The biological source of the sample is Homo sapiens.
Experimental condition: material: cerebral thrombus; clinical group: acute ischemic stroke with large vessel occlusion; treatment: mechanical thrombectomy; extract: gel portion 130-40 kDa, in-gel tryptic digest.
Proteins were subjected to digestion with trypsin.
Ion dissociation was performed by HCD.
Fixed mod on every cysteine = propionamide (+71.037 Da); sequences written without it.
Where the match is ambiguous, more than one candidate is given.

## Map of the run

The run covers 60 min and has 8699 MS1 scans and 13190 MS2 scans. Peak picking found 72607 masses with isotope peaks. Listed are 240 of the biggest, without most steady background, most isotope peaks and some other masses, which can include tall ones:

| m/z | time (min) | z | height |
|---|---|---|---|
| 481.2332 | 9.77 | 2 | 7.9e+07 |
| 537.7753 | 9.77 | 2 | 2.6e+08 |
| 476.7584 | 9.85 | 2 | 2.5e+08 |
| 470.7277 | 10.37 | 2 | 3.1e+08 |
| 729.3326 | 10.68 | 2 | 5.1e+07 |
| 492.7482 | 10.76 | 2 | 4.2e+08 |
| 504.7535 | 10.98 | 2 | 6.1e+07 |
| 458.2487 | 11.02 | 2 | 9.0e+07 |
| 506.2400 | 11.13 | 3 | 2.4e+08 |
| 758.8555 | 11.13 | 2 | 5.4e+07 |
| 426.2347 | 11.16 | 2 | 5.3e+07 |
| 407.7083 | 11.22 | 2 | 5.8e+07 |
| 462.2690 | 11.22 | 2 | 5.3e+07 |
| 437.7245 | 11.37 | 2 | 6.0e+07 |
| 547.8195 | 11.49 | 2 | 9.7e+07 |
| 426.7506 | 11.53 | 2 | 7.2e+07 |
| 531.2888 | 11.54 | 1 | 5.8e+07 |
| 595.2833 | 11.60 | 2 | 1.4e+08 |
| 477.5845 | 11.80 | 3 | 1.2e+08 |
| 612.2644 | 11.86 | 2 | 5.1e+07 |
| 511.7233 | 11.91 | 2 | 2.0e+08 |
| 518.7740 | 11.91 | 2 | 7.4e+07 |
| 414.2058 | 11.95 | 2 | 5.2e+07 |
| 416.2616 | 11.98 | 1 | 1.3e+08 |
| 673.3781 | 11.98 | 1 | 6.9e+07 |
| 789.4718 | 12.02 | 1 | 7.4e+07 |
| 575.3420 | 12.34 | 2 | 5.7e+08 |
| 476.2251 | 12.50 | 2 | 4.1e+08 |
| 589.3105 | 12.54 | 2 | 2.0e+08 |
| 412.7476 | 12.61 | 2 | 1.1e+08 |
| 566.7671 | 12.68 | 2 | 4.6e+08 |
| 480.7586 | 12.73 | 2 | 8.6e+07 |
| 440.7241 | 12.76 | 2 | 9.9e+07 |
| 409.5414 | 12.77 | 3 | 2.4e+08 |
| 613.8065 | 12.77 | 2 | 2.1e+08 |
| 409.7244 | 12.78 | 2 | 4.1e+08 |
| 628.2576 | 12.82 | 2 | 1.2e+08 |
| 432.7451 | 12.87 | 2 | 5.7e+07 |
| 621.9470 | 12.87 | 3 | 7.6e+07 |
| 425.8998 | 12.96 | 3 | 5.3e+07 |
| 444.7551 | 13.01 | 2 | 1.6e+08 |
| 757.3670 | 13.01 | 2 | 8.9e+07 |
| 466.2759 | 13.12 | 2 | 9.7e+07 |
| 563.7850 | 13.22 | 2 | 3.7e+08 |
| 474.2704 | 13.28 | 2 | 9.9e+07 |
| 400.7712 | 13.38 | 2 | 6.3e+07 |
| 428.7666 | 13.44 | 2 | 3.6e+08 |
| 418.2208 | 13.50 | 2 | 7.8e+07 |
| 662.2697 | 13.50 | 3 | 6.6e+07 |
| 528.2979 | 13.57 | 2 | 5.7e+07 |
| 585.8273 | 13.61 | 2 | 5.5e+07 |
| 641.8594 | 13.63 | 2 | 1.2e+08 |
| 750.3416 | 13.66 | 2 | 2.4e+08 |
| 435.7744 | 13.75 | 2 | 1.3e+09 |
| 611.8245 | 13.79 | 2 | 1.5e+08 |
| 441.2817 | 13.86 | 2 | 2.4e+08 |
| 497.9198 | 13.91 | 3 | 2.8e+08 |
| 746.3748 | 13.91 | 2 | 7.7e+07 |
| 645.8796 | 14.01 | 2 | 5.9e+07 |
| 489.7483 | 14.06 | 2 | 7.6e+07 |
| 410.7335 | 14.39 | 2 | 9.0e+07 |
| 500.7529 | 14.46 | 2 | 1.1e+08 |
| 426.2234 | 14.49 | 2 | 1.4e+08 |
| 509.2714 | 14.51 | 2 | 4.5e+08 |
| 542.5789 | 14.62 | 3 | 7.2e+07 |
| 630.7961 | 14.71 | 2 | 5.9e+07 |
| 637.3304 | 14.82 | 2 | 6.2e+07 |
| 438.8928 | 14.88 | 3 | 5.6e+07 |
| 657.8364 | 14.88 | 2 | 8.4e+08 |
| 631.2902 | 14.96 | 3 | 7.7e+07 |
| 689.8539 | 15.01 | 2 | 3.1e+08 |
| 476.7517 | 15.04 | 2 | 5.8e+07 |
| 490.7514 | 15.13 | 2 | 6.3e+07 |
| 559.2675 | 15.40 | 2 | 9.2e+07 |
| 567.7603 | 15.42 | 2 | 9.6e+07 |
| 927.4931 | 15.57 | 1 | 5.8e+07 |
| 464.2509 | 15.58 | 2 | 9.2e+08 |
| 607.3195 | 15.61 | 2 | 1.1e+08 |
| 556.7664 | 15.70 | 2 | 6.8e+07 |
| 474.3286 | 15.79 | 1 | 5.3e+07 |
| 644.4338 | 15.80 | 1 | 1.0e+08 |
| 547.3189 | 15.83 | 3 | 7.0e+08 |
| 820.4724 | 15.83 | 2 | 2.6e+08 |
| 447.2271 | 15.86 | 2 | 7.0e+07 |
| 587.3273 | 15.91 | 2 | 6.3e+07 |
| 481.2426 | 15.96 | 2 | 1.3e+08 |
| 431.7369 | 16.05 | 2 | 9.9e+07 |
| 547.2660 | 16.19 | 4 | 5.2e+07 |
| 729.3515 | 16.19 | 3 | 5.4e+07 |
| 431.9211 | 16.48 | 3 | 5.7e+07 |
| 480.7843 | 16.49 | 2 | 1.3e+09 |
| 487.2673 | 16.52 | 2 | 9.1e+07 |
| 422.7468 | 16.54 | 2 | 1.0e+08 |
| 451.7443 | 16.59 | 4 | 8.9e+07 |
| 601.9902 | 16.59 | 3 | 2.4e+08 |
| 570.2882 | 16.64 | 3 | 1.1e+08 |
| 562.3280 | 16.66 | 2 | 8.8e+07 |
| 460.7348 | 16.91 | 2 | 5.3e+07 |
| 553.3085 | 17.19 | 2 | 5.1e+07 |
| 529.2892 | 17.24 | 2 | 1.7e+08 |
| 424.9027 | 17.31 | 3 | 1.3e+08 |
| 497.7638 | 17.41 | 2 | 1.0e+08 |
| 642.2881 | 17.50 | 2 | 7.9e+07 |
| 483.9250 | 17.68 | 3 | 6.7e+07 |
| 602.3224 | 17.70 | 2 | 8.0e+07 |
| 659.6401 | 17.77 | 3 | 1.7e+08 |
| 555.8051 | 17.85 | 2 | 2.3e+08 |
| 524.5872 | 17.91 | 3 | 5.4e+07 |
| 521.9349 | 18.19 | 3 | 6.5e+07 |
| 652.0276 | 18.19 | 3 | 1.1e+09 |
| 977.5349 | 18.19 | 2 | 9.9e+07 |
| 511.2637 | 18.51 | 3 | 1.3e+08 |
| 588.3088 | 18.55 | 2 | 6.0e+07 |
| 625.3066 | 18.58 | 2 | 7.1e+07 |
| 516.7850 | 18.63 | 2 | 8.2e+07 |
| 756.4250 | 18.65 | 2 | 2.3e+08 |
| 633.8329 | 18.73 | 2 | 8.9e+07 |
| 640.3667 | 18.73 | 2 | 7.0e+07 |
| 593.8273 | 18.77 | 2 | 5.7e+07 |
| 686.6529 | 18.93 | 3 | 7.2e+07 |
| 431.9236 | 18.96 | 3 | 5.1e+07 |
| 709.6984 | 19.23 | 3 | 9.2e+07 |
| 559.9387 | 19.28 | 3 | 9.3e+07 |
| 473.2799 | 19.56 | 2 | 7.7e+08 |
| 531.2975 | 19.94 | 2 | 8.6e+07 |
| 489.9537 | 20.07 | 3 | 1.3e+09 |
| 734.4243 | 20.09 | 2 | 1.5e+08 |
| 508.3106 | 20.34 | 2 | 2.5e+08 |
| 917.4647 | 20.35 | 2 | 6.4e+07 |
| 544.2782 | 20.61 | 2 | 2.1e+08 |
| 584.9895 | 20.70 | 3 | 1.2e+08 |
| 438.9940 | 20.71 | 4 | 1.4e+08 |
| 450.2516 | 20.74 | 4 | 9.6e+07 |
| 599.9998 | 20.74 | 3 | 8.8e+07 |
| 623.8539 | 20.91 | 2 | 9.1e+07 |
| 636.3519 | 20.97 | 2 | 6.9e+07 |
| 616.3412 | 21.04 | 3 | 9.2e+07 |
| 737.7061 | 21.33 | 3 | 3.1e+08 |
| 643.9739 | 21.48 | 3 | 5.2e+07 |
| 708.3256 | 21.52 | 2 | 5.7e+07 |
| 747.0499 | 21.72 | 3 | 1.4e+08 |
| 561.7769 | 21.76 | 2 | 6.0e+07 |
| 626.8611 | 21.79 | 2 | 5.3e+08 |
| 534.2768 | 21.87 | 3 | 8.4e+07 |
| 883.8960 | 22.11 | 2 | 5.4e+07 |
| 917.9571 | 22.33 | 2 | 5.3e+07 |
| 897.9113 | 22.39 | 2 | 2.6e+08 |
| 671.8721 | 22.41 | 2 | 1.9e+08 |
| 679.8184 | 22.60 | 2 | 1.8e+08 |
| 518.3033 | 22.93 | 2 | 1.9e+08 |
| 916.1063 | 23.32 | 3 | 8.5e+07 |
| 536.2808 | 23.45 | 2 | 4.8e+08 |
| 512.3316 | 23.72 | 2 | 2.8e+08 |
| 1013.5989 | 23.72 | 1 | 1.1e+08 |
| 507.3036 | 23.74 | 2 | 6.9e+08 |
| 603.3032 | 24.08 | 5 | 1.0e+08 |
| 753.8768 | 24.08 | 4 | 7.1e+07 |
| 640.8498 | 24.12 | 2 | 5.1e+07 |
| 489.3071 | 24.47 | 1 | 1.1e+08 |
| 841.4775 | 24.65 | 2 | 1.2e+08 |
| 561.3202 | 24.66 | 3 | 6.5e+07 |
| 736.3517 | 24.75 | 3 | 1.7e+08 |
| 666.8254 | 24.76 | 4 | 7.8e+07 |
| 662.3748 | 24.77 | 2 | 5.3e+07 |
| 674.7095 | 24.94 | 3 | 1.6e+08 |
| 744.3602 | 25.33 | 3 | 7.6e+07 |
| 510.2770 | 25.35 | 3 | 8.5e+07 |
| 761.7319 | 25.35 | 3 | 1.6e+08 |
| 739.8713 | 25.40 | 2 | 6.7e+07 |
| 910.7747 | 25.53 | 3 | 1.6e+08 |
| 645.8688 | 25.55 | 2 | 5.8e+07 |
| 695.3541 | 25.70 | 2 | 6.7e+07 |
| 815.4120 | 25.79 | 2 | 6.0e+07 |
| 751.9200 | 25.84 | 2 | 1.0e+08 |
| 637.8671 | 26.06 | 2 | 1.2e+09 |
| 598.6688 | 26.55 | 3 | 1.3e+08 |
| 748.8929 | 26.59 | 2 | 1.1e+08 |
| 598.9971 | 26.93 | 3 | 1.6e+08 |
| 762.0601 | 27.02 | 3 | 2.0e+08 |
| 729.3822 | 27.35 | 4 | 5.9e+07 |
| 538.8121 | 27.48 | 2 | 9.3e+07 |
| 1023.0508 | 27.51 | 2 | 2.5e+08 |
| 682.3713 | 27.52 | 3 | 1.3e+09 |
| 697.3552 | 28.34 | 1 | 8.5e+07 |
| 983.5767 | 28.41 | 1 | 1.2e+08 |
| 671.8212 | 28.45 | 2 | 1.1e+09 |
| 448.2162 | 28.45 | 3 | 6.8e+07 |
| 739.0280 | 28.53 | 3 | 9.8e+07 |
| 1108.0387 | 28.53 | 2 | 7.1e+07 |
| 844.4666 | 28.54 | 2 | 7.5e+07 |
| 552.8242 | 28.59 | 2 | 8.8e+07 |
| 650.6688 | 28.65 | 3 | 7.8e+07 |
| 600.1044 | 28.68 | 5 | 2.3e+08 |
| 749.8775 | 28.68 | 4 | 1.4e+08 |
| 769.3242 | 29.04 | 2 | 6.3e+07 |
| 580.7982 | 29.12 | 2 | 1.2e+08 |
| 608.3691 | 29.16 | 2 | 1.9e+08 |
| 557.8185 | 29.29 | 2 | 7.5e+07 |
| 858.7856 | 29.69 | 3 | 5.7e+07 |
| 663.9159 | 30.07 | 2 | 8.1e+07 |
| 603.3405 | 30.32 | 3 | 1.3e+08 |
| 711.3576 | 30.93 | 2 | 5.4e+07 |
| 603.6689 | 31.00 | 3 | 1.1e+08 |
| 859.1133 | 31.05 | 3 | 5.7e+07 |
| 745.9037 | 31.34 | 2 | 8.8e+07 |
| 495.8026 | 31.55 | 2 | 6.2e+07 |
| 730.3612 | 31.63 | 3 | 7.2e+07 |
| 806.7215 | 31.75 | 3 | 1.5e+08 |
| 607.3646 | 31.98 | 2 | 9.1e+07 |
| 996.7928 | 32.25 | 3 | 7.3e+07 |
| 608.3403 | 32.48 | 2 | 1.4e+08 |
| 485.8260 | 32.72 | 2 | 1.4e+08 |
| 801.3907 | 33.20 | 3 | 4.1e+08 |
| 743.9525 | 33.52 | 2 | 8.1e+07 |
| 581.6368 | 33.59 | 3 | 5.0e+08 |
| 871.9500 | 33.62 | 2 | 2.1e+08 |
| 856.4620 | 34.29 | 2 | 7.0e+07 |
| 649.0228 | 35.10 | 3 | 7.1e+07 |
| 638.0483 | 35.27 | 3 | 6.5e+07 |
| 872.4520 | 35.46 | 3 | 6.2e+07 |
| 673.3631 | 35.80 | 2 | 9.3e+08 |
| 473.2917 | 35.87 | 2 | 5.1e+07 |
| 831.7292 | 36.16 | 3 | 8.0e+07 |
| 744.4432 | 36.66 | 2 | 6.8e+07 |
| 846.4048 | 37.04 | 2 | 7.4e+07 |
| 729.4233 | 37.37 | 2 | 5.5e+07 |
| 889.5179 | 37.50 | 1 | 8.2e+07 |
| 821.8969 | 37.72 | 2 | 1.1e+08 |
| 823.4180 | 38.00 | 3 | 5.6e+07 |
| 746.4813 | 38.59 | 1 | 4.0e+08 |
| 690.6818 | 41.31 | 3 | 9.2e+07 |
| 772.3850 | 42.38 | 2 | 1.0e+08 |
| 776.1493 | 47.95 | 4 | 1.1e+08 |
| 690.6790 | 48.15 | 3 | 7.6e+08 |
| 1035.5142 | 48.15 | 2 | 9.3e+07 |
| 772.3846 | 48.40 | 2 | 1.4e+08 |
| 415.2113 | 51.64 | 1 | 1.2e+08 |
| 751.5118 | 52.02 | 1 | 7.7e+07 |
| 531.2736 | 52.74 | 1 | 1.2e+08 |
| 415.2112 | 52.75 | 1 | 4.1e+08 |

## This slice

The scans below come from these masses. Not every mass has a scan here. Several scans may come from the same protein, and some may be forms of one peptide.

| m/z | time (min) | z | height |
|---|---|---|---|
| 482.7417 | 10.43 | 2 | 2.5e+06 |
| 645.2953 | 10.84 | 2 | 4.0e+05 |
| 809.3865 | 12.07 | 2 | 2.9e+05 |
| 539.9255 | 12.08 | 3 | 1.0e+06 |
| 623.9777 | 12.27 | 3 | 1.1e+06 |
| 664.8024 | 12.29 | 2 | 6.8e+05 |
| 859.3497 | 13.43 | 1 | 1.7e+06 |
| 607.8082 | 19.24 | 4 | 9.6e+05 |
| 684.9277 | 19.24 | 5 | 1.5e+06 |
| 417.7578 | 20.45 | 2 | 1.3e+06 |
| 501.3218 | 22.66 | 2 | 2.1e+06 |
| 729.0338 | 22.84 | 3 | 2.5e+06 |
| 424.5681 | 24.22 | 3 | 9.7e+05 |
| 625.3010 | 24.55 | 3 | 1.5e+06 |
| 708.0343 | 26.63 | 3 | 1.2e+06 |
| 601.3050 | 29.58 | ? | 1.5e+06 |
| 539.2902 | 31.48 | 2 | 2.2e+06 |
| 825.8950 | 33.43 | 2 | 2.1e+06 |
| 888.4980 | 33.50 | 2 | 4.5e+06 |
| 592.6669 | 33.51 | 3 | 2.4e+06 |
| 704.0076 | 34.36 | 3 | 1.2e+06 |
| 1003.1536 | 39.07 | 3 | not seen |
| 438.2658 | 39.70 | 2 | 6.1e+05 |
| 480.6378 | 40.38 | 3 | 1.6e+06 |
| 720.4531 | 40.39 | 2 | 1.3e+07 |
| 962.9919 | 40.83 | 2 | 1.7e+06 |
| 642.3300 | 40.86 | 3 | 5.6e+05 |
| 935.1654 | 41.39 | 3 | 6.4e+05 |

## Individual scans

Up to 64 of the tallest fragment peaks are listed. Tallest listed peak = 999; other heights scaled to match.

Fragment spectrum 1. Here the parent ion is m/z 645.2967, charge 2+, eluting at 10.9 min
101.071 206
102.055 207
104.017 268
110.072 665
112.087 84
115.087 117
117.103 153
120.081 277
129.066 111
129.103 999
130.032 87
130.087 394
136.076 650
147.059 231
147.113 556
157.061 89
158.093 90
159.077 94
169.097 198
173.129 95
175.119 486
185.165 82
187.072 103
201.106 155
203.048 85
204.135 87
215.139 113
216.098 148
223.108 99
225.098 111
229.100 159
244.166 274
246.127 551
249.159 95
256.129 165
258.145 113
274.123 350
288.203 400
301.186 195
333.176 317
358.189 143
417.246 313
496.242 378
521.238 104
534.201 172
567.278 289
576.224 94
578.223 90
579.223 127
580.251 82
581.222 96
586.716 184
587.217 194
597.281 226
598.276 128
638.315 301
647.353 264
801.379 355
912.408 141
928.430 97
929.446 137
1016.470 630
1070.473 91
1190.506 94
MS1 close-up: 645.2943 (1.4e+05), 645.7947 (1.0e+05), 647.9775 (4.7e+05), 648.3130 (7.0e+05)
Labelled peaks: 147.113: y1+, 333.176: y3+, 496.242: y4+, 567.278: y5+, 638.315: y6+, 801.379: y7+, 929.446: y8+, 1016.470: y9+, 1190.506: y10+, 274.123: b2+, 129.103: y1-H2O+, 130.087: y1-NH3+, 258.145: y2-H2O+, 912.408: y8-NH3+, 246.127: a2+, 101.071: imm Q, 102.055: imm E, 136.076: imm Y
Peptide candidates:
1) VCSQYAAYGEK (prob. 99%)

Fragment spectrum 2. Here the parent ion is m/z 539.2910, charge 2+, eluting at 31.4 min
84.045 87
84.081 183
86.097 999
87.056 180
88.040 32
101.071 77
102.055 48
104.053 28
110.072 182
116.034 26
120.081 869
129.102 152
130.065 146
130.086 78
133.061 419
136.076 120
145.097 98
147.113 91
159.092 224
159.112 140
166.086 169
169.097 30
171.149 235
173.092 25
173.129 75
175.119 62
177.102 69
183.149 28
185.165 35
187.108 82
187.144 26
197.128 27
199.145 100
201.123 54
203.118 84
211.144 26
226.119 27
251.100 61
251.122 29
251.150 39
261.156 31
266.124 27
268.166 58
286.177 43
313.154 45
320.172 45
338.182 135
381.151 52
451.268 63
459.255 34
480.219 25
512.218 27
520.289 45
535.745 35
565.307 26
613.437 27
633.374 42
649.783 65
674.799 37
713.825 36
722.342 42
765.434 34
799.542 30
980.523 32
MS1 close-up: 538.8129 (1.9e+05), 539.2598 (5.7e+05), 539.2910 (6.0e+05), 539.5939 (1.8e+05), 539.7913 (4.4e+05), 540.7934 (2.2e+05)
Labelled peaks: 166.086: y1+, 313.154: y2+, 201.123: b2+, 338.182: b3+, 451.268: b4+, 765.434: b7+, 320.172: b3-H2O+, 520.289: b5-H2O+, 633.374: b6-H2O+, 173.129: a2+, 251.150: int IH, 86.097: imm L/I, 87.056: imm N, 110.072: imm H, 120.081: imm F
Peptide candidates:
1) SIHLSINFF (prob. 65%)
2) anything else (prob. 35%)

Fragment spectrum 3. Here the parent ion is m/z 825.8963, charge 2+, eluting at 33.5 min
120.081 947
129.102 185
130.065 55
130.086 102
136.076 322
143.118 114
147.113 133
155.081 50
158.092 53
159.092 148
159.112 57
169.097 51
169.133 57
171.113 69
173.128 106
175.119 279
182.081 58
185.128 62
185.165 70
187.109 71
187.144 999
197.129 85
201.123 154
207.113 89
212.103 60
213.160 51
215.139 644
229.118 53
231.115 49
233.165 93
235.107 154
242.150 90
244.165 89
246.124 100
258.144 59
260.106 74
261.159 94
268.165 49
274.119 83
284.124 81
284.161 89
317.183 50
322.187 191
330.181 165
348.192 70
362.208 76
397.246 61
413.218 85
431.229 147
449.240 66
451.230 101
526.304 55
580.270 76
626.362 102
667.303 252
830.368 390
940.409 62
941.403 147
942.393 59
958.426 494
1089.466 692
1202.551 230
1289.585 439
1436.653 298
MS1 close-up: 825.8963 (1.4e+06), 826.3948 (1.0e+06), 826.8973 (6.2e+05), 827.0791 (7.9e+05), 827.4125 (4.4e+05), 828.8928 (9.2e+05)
Labelled peaks: 175.119: y1+, 322.187: y2+, 451.230: y3+, 580.270: y4+, 667.303: y5+, 830.368: y6+, 958.426: y7+, 1089.466: y8+, 1202.551: y9+, 1289.585: y10+, 1436.653: y11+, 215.139: b2+, 362.208: b3+, 449.240: b4+, 158.092: y1-NH3+, 940.409: y7-H2O+, 941.403: y7-NH3+, 197.129: b2-H2O+, 431.229: b4-H2O+, 187.144: a2+, 173.128: int SL-CO, 201.123: int SL, 207.113: int FS-CO, 233.165: int LF-CO, 235.107: int FS, 260.106: int MQ, 261.159: int LF, 330.181: int LFS-H2O, 348.192: int LFS, 120.081: imm F, 136.076: imm Y
Peptide candidates:
1) TLFSLMQYSEEFR (prob. 99%)

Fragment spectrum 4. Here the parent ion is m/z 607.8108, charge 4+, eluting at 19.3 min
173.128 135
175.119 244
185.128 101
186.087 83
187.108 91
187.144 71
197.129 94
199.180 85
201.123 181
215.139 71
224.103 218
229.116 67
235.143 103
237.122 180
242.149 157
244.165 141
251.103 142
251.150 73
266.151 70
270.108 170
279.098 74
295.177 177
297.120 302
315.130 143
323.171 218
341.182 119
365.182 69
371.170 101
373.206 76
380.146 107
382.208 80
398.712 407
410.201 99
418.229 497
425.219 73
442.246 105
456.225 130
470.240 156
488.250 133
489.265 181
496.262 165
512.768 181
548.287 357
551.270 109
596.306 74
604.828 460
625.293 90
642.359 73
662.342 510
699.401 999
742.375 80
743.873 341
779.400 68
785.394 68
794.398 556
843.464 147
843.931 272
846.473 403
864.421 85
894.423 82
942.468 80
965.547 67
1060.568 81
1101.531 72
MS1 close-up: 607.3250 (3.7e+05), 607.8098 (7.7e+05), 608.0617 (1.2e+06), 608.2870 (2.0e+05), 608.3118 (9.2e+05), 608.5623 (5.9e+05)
Labelled peaks: 175.119: y1+, 496.262: y4+, 398.712: y7++, 456.225: y8++, 512.768: y9++, 548.287: y10++, 604.828: y11++, 662.342: y12++, 743.873: y13++, 794.398: y14++, 843.931: y15++, 315.130: b3+, 742.375: b7+, 894.423: y8-NH3+, 785.394: y14-H2O++, 297.120: b3-H2O+, 410.201: b4-H2O+, 625.293: b6-H2O+, 173.128: int VT-CO, 185.128: int LA, 186.087: int GQ, 187.108: int SV, 201.123: int VT, 229.116: int DL, 242.149: int QI, 251.103: int YD-CO, 279.098: int YD, 380.146: int TYD
Peptide candidates:
1) EGQIQSVVTYDLALDSGRPHSR (prob. 99%)

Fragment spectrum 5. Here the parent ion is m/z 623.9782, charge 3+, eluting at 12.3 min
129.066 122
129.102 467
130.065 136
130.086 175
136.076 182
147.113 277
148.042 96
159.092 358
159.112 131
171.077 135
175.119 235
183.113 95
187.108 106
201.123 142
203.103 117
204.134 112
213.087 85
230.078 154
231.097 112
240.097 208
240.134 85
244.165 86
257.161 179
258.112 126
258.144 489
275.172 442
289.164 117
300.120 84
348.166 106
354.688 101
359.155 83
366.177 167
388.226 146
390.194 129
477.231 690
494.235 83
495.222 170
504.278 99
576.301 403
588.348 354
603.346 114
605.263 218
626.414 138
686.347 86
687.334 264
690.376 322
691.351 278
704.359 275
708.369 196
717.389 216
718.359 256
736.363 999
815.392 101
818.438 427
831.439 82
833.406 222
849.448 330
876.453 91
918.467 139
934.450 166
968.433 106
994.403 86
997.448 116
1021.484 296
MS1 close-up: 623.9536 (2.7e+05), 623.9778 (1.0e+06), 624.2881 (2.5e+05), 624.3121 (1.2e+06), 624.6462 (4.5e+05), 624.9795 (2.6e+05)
Labelled peaks: 147.113: y1+, 275.172: y2+, 390.194: y3+, 477.231: y4+, 576.301: y5+, 704.359: y6+, 833.406: y7+, 934.450: y8+, 1021.484: y9+, 366.177: b3+, 495.222: b4+, 736.363: b6+, 849.448: b7+, 129.102: y1-H2O+, 130.086: y1-NH3+, 257.161: y2-H2O+, 258.144: y2-NH3+, 686.347: y6-H2O+, 687.334: y6-NH3+, 815.392: y7-H2O+, 348.166: b3-H2O+, 605.263: b5-H2O+, 718.359: b6-H2O+, 831.439: b7-H2O+, 918.467: b8-H2O+, 201.123: a2+, 708.369: a6+, 159.112: int VS-CO, 187.108: int VS, 203.103: int TE-CO, 213.087: int TE-H2O, 231.097: int TE, 359.155: int TEQ, 494.235: int VHEQ
Peptide candidates:
1) EVHEQLLSTEQVSDQK (prob. 99%)

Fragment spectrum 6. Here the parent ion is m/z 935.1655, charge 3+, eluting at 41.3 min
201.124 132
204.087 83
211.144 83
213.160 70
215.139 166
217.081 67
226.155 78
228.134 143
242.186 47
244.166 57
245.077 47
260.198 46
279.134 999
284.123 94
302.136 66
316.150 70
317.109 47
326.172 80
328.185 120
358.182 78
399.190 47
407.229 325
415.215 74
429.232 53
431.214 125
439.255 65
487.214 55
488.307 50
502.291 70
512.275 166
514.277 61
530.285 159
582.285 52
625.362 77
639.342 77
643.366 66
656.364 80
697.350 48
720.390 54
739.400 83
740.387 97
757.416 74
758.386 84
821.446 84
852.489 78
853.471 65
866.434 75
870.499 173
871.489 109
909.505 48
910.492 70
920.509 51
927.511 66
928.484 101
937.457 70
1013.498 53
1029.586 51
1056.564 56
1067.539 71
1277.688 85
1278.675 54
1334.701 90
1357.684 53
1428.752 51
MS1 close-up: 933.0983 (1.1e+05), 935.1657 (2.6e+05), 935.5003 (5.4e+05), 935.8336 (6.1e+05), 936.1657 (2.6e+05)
Labelled peaks: 279.134: y2+, 407.229: y3+, 720.390: y6+, 821.446: y7+, 920.509: y8+, 1067.539: y9+, 1277.688: y11+, 639.342: y11++, 1334.701: y12+, 215.139: b2+, 431.214: b4+, 530.285: b5+, 643.366: b6+, 757.416: b7+, 870.499: b8+, 927.511: b9+, 512.275: b5-H2O+, 625.362: b6-H2O+, 739.400: b7-H2O+, 740.387: b7-NH3+, 852.489: b8-H2O+, 853.471: b8-NH3+, 909.505: b9-H2O+, 910.492: b9-NH3+, 502.291: a5+, 201.124: int VT, 211.144: int PL, 213.160: int VI, 217.081: int TD, 226.155: int KP, 228.134: int IN, 242.186: int LK, 284.123: int TEA-H2O, 302.136: int TEA, 316.150: int TDV, 317.109: int GGSD, 328.185: int DVI, 358.182: int PLM[+15.9949], 429.232: int ITDV
Peptide candidates:
1) TITDVINIGIGGSDLGPLM[+15.9949]VTEALKPY (prob. 99%)

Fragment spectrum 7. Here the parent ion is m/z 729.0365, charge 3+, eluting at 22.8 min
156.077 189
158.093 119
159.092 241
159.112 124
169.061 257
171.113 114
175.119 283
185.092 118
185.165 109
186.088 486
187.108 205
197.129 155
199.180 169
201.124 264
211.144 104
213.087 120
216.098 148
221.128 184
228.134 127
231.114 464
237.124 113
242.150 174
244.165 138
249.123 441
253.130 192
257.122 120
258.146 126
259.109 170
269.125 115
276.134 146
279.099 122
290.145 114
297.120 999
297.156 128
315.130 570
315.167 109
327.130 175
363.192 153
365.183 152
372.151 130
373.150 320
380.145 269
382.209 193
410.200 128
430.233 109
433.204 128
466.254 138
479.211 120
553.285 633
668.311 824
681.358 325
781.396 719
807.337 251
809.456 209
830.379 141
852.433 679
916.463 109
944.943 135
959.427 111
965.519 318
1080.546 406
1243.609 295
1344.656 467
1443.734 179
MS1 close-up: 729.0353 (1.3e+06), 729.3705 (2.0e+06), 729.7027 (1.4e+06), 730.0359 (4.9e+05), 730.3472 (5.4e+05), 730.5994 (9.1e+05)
Labelled peaks: 156.077: y1+, 253.130: y2+, 466.254: y4+, 553.285: y5+, 668.311: y6+, 781.396: y7+, 852.433: y8+, 965.519: y9+, 1080.546: y10+, 1243.609: y11+, 1344.656: y12+, 1443.734: y13+, 315.130: b3+, 169.061: b2-H2O+, 297.120: b3-H2O+, 410.200: b4-H2O+, 158.093: int GQ-CO, 159.112: int SV-CO, 186.088: int GQ, 187.108: int SV, 201.124: int VT, 216.098: int QS, 242.150: int QI, 279.099: int YD, 297.156: int QSV-H2O, 315.167: int QSV, 380.145: int TYD, 479.211: int VTYD
Peptide candidates:
1) EGQIQSVVTYDLALDSGRPH (prob. 99%)

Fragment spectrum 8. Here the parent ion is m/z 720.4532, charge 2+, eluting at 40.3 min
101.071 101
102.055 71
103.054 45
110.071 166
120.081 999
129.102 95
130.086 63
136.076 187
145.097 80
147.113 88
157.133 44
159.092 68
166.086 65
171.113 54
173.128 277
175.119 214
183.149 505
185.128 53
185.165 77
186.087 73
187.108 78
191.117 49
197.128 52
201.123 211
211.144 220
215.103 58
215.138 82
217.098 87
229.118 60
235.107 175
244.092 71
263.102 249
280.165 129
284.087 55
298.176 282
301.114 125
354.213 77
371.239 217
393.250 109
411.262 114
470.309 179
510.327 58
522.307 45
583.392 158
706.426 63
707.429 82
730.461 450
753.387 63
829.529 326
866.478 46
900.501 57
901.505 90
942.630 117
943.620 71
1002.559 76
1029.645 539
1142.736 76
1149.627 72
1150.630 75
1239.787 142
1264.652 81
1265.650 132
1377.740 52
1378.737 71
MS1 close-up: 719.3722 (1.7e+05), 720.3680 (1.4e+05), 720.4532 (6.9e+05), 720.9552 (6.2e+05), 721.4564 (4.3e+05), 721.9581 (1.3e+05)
Labelled peaks: 175.119: y1+, 371.239: y3+, 470.309: y4+, 583.392: y5+, 730.461: y6+, 829.529: y7+, 1029.645: y9+, 1142.736: y10+, 1239.787: y11+, 201.123: b2+, 298.176: b3+, 411.262: b4+, 354.213: y3-NH3+, 280.165: b3-H2O+, 393.250: b4-H2O+, 173.128: a2+, 183.149: int LP-CO, 197.128: int VP, 211.144: int LP, 510.327: int PISLV, 120.081: imm F
Peptide candidates:
1) SLPISLVFLVPVR (prob. 99%)

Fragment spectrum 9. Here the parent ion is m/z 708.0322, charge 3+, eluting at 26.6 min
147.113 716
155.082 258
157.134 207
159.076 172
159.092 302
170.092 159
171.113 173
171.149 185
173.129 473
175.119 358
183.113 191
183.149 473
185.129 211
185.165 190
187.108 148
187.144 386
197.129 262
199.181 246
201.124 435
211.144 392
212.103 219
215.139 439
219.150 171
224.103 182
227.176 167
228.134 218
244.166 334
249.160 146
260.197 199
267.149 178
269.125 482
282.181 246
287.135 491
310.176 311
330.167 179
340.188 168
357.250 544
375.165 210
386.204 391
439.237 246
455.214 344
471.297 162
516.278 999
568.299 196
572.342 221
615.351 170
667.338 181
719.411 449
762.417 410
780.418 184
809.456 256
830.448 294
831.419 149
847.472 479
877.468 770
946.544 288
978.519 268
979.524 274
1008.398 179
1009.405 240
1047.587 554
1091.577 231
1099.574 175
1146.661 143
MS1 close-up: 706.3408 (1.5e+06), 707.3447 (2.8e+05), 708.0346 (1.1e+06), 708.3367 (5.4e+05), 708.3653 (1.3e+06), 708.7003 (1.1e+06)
Labelled peaks: none
Peptide candidates: no confident match

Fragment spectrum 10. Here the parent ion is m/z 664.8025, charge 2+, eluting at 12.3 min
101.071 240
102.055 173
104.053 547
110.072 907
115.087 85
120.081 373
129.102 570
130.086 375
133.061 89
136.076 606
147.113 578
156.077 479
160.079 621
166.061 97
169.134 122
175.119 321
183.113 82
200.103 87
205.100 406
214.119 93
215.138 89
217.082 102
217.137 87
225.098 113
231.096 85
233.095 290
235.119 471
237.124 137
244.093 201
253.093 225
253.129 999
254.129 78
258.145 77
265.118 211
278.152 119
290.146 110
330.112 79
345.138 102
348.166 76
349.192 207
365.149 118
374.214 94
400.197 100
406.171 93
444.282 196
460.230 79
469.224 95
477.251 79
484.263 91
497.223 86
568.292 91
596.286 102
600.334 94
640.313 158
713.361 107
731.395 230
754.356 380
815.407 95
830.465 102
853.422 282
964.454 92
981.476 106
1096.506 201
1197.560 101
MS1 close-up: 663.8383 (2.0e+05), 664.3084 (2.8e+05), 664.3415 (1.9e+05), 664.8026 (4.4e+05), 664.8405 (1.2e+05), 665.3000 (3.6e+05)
Labelled peaks: 147.113: y1+, 278.152: y2+, 349.192: y3+, 477.251: y4+, 640.313: y5+, 754.356: y6+, 853.422: y7+, 981.476: y8+, 1096.506: y9+, 1197.560: y10+, 233.095: b2+, 129.102: y1-H2O+, 130.086: y1-NH3+, 460.230: y4-NH3+, 964.454: y8-NH3+, 330.112: b3-H2O+, 205.100: a2+, 345.138: int TDQ, 406.171: int NYQ, 101.071: imm Q, 104.053: imm M, 136.076: imm Y
Peptide candidates:
1) MTDQVNYQAMK (prob. 99%)

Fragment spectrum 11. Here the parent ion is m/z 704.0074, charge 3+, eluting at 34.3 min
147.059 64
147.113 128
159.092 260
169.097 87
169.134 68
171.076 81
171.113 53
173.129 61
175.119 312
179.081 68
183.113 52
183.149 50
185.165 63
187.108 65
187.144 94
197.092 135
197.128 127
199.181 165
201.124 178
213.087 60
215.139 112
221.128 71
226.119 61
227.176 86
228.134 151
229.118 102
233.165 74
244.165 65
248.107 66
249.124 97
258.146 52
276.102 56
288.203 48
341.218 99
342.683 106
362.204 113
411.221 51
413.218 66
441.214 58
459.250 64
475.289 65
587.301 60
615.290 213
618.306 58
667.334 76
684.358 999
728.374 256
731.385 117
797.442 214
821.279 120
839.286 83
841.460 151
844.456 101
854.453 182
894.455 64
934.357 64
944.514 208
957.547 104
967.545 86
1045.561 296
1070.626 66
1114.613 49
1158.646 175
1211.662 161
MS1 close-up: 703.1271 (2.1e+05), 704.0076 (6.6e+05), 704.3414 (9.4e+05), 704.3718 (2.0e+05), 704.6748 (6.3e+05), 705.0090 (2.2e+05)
Labelled peaks: 175.119: y1+, 459.250: y3+, 587.301: y4+, 684.358: y5+, 342.683: y5++, 797.442: y6+, 944.514: y7+, 1045.561: y8+, 1158.646: y9+, 276.102: b2+, 839.286: b7+, 667.334: y5-NH3+, 821.279: b7-H2O+, 934.357: b8-H2O+, 147.059: a1+, 248.107: a2+, 475.289: int ILTF
Peptide candidates:
1) CTSDMETILTFIPQFHR (prob. 99%)

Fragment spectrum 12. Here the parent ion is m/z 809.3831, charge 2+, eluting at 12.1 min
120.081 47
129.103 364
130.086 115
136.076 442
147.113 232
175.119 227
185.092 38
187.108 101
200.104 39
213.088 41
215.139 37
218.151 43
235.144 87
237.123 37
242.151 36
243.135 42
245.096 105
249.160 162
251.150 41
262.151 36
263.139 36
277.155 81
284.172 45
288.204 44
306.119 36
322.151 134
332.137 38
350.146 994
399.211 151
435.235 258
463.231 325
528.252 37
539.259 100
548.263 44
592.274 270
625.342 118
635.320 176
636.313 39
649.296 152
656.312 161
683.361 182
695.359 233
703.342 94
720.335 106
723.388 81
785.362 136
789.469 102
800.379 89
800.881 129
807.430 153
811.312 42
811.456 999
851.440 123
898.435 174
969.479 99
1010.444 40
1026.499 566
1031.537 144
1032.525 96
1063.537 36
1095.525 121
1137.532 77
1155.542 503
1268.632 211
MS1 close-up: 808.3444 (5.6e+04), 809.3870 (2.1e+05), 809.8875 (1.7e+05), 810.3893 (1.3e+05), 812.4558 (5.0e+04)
Labelled peaks: 175.119: y1+, 262.151: y2+, 399.211: y3+, 528.252: y4+, 656.312: y5+, 785.362: y6+, 898.435: y7+, 969.479: y8+, 1026.499: y9+, 1155.542: y10+, 1268.632: y11+, 703.342: y12++, 213.088: b2+, 350.146: b3+, 463.231: b4+, 592.274: b5+, 649.296: b6+, 720.335: b7+, 1137.532: y10-H2O+, 332.137: b3-H2O+, 185.092: a2+, 322.151: a3+, 435.235: a4+, 800.379: precursor-H2O++, 800.881: precursor-NH3++, 215.139: int LE-CO, 242.151: int GAL, 243.135: int LE, 251.150: int HL
Peptide candidates:
1) [-17.0265]-QTHLEGALEQEHSR (prob. 99%)

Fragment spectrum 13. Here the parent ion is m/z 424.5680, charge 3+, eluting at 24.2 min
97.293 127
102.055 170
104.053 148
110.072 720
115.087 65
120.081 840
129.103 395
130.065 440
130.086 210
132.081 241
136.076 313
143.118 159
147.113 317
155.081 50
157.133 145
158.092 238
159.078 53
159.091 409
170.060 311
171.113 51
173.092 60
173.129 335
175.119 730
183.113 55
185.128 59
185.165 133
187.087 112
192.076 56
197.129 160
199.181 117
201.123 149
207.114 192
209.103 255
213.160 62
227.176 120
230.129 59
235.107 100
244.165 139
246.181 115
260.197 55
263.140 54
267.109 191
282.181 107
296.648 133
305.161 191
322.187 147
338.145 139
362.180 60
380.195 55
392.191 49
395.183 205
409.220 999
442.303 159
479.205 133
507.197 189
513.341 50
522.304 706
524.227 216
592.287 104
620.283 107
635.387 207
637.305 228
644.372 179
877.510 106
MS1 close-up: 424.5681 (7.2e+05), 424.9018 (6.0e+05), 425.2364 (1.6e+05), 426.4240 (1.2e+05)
Labelled peaks: 175.119: y1+, 322.187: y2+, 409.220: y3+, 522.304: y4+, 635.387: y5+, 877.510: y7+, 395.183: b3+, 524.227: b4+, 637.305: b5+, 158.092: y1-NH3+, 305.161: y2-NH3+, 392.191: y3-NH3+, 230.129: a2+, 173.129: int LS-CO, 183.113: int LS-H2O, 199.181: int LL-CO, 201.123: int LS, 207.114: int SF-CO, 209.103: int AH, 227.176: int LL, 235.107: int SF, 267.109: int HE, 338.145: int AHE, 362.180: int HEL-H2O, 380.195: int HEL, 102.055: imm E, 110.072: imm H, 120.081: imm F, 159.091: imm W
Peptide candidates:
1) WAHELLLSFR (prob. 99%)

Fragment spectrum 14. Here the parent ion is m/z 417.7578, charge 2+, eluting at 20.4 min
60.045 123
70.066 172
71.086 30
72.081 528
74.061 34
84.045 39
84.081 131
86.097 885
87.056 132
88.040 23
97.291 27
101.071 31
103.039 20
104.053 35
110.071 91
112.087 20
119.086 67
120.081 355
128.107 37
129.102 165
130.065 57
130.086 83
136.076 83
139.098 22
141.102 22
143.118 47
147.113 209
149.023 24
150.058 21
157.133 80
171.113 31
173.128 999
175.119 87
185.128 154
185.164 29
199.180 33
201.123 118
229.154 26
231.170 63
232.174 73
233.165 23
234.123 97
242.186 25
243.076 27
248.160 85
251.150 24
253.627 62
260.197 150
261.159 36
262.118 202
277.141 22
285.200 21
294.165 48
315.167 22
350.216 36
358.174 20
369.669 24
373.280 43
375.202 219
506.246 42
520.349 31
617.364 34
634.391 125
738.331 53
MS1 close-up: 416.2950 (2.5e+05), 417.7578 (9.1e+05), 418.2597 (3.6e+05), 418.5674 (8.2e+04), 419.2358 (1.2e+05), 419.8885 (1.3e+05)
Labelled peaks: 147.113: y1+, 260.197: y2+, 373.280: y3+, 520.349: y4+, 634.391: y5+, 201.123: b2+, 315.167: b3+, 129.102: y1-H2O+, 130.086: y1-NH3+, 242.186: y2-H2O+, 617.364: y5-NH3+, 60.045: a1+, 173.128: a2+, 233.165: int FI-CO, 234.123: int NF-CO, 261.159: int FI, 262.118: int NF, 375.202: int LNF, 84.081: imm K-NH3, 86.097: imm L/I, 87.056: imm N, 120.081: imm F
Peptide candidates:
1) SLNFIIK (prob. 98%)

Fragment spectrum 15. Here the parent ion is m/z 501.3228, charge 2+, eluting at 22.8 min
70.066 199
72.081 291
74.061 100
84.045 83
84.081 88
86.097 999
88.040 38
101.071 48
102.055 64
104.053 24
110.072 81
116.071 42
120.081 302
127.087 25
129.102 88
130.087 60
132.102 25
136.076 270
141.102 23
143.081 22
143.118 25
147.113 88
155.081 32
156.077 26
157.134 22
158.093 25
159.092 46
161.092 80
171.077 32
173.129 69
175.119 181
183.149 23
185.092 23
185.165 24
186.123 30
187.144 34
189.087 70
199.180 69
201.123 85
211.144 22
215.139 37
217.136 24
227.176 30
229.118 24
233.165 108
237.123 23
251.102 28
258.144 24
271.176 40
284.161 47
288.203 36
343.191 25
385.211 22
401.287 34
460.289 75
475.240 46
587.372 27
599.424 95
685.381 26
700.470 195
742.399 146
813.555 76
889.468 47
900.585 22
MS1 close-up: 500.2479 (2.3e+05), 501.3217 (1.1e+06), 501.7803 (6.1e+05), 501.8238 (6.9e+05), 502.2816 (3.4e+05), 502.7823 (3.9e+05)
Labelled peaks: 175.119: y1+, 288.203: y2+, 401.287: y3+, 599.424: y5+, 700.470: y6+, 813.555: y7+, 900.585: y8+, 189.087: b2+, 158.093: y1-NH3+, 271.176: y2-NH3+, 171.077: b2-H2O+, 284.161: b3-H2O+, 385.211: b4-H2O+, 74.061: a1+, 161.092: a2+, 173.129: int SL-CO, 187.144: int LT-CO, 199.180: int LL-CO, 201.123: int SL, 215.139: int LT, 227.176: int LL, 72.081: imm V, 86.097: imm L/I
Peptide candidates:
1) TSLTVVLLR (prob. 99%)

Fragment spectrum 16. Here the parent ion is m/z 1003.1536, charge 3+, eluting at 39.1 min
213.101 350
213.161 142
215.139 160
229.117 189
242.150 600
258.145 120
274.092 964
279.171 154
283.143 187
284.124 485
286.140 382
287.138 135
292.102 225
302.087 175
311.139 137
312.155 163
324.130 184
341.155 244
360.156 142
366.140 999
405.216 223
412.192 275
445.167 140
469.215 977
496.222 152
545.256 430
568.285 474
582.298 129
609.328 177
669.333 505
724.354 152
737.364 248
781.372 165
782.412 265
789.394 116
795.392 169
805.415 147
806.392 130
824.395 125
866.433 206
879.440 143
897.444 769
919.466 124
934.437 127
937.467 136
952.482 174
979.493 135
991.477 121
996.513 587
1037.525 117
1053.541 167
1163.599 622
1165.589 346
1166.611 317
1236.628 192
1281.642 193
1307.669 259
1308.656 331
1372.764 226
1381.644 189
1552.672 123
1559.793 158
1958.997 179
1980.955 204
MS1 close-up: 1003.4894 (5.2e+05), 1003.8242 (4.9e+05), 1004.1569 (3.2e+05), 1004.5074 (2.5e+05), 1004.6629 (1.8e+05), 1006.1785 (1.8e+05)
Labelled peaks: 213.101: y2+, 341.155: y3+, 412.192: y4+, 469.215: y5+, 568.285: y6+, 669.333: y7+, 782.412: y8+, 897.444: y9+, 996.513: y10+, 1166.611: y12+, 1281.642: y13+, 242.150: b2+, 405.216: b3+, 737.364: b6+, 824.395: b7+, 937.467: b8+, 1381.644: b13+, 324.130: y3-NH3+, 879.440: y9-H2O+, 979.493: y10-NH3+, 806.392: b7-H2O+, 919.466: b8-H2O+, 213.161: int LV, 215.139: int LT, 229.117: int DL, 258.145: int LSG, 283.143: int YF-CO, 286.140: int DGL, 311.139: int YF, 496.222: int QYFG
Peptide candidates:
1) LQYFGQSLSGGQDLTMDGLVDLTVGAQGH (prob. 99%)

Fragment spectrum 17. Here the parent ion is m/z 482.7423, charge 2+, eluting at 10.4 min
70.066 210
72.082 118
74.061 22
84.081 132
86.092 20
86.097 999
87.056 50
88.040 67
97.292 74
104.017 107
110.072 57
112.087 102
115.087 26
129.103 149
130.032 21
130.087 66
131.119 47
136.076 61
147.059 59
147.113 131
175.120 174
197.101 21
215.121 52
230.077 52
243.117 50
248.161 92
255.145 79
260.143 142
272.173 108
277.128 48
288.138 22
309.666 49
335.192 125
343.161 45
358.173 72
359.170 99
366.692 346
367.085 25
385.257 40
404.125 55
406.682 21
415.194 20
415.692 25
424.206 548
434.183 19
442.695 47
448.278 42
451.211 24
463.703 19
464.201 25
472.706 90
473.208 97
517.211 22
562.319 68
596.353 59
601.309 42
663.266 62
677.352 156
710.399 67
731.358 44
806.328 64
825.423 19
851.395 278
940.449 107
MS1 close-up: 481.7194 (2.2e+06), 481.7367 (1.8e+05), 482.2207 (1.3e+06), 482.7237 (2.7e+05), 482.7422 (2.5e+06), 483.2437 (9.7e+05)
Labelled peaks: 147.113: y1+, 248.161: y2+, 335.192: y3+, 448.278: y4+, 562.319: y5+, 677.352: y6+, 851.395: y7+, 288.138: b2+, 517.211: b4+, 129.103: y1-H2O+, 130.087: y1-NH3+, 260.143: a2+, 343.161: int DNL, 404.125: int CDN, 74.061: imm T, 84.081: imm K-NH3, 86.097: imm L/I, 87.056: imm N, 88.040: imm D
Peptide candidates:
1) LCDNLSTK (prob. 99%)

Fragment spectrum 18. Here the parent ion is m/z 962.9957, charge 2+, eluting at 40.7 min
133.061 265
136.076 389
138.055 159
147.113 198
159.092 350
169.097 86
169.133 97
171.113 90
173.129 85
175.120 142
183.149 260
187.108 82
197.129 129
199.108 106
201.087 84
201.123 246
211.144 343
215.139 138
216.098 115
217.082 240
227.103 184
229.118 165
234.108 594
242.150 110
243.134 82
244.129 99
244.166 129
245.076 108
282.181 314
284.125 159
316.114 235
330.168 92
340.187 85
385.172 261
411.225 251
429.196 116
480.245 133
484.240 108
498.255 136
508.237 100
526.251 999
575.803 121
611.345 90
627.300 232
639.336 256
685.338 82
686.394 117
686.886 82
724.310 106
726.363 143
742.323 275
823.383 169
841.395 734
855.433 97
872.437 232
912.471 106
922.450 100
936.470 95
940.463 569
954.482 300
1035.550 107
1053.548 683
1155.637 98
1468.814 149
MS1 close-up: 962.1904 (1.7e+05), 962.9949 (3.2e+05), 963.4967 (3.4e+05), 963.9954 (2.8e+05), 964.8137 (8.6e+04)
Labelled peaks: 133.061: y1+, 234.108: y2+, 872.437: y8+, 197.129: b2+, 484.240: b5+, 726.363: b7+, 841.395: b8+, 940.463: b9+, 1053.548: b10+, 216.098: y2-H2O+, 217.082: y2-NH3+, 330.168: y3-NH3+, 823.383: b8-H2O+, 922.450: b9-H2O+, 169.133: a2+, 912.471: a9+, 954.482: precursor-NH3++, 282.181: int PLA, 316.114: int AED, 385.172: int PTAD, 411.225: int PLAE, 429.196: int ADLE, 498.255: int PTADL, 526.251: int PLAED, 627.300: int PTADLE, 639.336: int PLAEDI
Peptide candidates:
1) VPTADLEDVLPLAEDITN (prob. 90%)

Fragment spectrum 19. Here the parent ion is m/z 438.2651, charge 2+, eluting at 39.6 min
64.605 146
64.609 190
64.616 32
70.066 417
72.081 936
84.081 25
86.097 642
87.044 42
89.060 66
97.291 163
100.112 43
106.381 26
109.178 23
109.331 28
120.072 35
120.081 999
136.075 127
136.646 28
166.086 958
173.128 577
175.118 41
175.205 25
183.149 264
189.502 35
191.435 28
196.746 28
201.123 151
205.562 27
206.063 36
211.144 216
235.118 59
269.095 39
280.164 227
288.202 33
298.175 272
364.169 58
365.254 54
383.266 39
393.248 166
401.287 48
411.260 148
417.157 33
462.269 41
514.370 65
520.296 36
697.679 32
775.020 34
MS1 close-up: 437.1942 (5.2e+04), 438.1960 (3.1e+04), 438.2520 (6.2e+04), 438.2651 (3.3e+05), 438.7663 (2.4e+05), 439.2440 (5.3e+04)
Relative to scan 8, this peptide measures about 564.38 Da lighter. The peaks in common include that scan's b2+, b3+ and b4+. Shifted by that mass: that scan's y6+ to 166.086 (y1+ here).
Labelled peaks: 166.086: y1+, 201.123: b2+, 298.175: b3+, 411.260: b4+, 280.164: b3-H2O+, 393.248: b4-H2O+, 173.128: a2+, 383.266: a4+, 183.149: int LP-CO, 211.144: int LP, 70.066: imm P, 72.081: imm V, 86.097: imm L/I, 120.081: imm F
Peptide candidates:
1) SLPISLVF (prob. 80%)
2) anything else (prob. 20%)

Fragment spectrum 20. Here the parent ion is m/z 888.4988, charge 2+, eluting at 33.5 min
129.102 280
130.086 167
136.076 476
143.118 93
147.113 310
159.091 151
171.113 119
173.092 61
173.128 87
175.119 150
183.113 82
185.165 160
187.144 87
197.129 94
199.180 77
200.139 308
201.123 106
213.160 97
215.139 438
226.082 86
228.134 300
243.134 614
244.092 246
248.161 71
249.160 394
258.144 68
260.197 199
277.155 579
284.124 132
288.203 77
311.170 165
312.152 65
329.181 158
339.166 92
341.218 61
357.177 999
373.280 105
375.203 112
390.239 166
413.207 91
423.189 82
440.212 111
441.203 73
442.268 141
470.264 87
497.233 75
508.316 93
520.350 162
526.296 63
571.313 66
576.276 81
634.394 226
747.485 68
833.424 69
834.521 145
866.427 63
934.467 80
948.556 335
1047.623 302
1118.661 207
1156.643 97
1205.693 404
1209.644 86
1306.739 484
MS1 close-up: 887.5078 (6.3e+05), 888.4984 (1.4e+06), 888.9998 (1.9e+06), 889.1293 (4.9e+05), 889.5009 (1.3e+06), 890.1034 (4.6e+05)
Compared with scan 14, this peptide measures about 941.48 Da heavier. Recurring here: that scan's y1+, y2+, y3+, y4+ and y5+.
Labelled peaks: 147.113: y1+, 260.197: y2+, 373.280: y3+, 520.350: y4+, 634.394: y5+, 747.485: y6+, 834.521: y7+, 948.556: y8+, 1047.623: y9+, 1118.661: y10+, 1205.693: y11+, 1306.739: y12+, 243.134: b2+, 357.177: b3+, 470.264: b4+, 571.313: b5+, 129.102: y1-H2O+, 130.086: y1-NH3+, 339.166: b3-H2O+, 215.139: a2+, 329.181: a3+, 442.268: a4+, 143.118: int AV-CO, 171.113: int AV, 173.128: int SL-CO, 183.113: int SL-H2O, 200.139: int NL-CO, 201.123: int SL, 226.082: int EN-H2O, 228.134: int NL, 244.092: int EN, 258.144: int SAV, 375.203: int LNF
Peptide candidates:
1) IENLTSAVNSLNFIIK (prob. 99%)

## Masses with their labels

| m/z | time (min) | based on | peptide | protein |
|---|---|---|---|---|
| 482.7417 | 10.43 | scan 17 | LCDNLSTK | GC |
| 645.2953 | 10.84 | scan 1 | VCSQYAAYGEK | GC |
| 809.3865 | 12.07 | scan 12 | [-17.0265]-QTHLEGALEQEHSR | MMRN1 |
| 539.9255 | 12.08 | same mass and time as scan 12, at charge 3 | [-17.0265]-QTHLEGALEQEHSR | MMRN1 |
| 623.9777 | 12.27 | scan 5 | EVHEQLLSTEQVSDQK | MMRN1 |
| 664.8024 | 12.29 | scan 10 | MTDQVNYQAMK | MMRN1 |
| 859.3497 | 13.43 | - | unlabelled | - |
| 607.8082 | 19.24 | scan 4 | EGQIQSVVTYDLALDSGRPHSR | ITGAM |
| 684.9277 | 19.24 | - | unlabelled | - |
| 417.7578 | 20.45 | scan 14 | SLNFIIK | MMRN1 |
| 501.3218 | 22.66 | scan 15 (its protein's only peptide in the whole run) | TSLTVVLLR | ICAM3 (rests on one peptide) |
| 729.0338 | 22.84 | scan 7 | EGQIQSVVTYDLALDSGRPH | ITGAM |
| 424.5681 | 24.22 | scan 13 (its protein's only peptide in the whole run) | WAHELLLSFR | SUCNR1 (rests on one peptide) |
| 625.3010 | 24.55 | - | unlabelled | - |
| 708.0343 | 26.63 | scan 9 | unlabelled | - |
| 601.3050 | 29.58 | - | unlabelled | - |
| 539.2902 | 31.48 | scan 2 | SIHLSINFF (uncertain) | MMRN1, if the peptide is right |
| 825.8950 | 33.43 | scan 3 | TLFSLMQYSEEFR | ITGAM |
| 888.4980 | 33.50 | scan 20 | IENLTSAVNSLNFIIK | MMRN1 |
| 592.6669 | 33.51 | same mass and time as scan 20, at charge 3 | IENLTSAVNSLNFIIK | MMRN1 |
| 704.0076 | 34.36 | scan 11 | CTSDMETILTFIPQFHR | MMRN1 |
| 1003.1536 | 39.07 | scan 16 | LQYFGQSLSGGQDLTMDGLVDLTVGAQGH | ITGAM |
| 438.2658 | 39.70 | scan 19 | SLPISLVF (uncertain) | ITGAM, if the peptide is right |
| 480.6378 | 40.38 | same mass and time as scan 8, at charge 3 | SLPISLVFLVPVR | ITGAM |
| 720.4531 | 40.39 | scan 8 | SLPISLVFLVPVR | ITGAM |
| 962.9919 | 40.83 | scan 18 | VPTADLEDVLPLAEDITN | GC |
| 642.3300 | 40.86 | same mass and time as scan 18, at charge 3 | VPTADLEDVLPLAEDITN | GC |
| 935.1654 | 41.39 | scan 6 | TITDVINIGIGGSDLGPLM[+15.9949]VTEALKPY | GPI |

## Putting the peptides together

- Scans 1, 17 and 18: 3 peptides of Vitamin D-binding protein (GC, P02774). These scans cover residues 219-229, 243-260 and 285-292 of its 474 residues.
- Scans 3, 4, 7, 8 and 16: 5 peptides of Integrin alpha-M (ITGAM, P11215). These scans cover residues 185-197, 580-608, 667-688 and 964-976 of its 1152 residues. Scan 19 may belong here too.
- Scans 5, 10, 11, 12, 14 and 20: 6 peptides of Multimerin-1 (MMRN1, Q13201). These scans cover residues 324-334, 485-498, 515-530, 678-693 and 765-781 of its 1228 residues. Scan 2 may belong here too.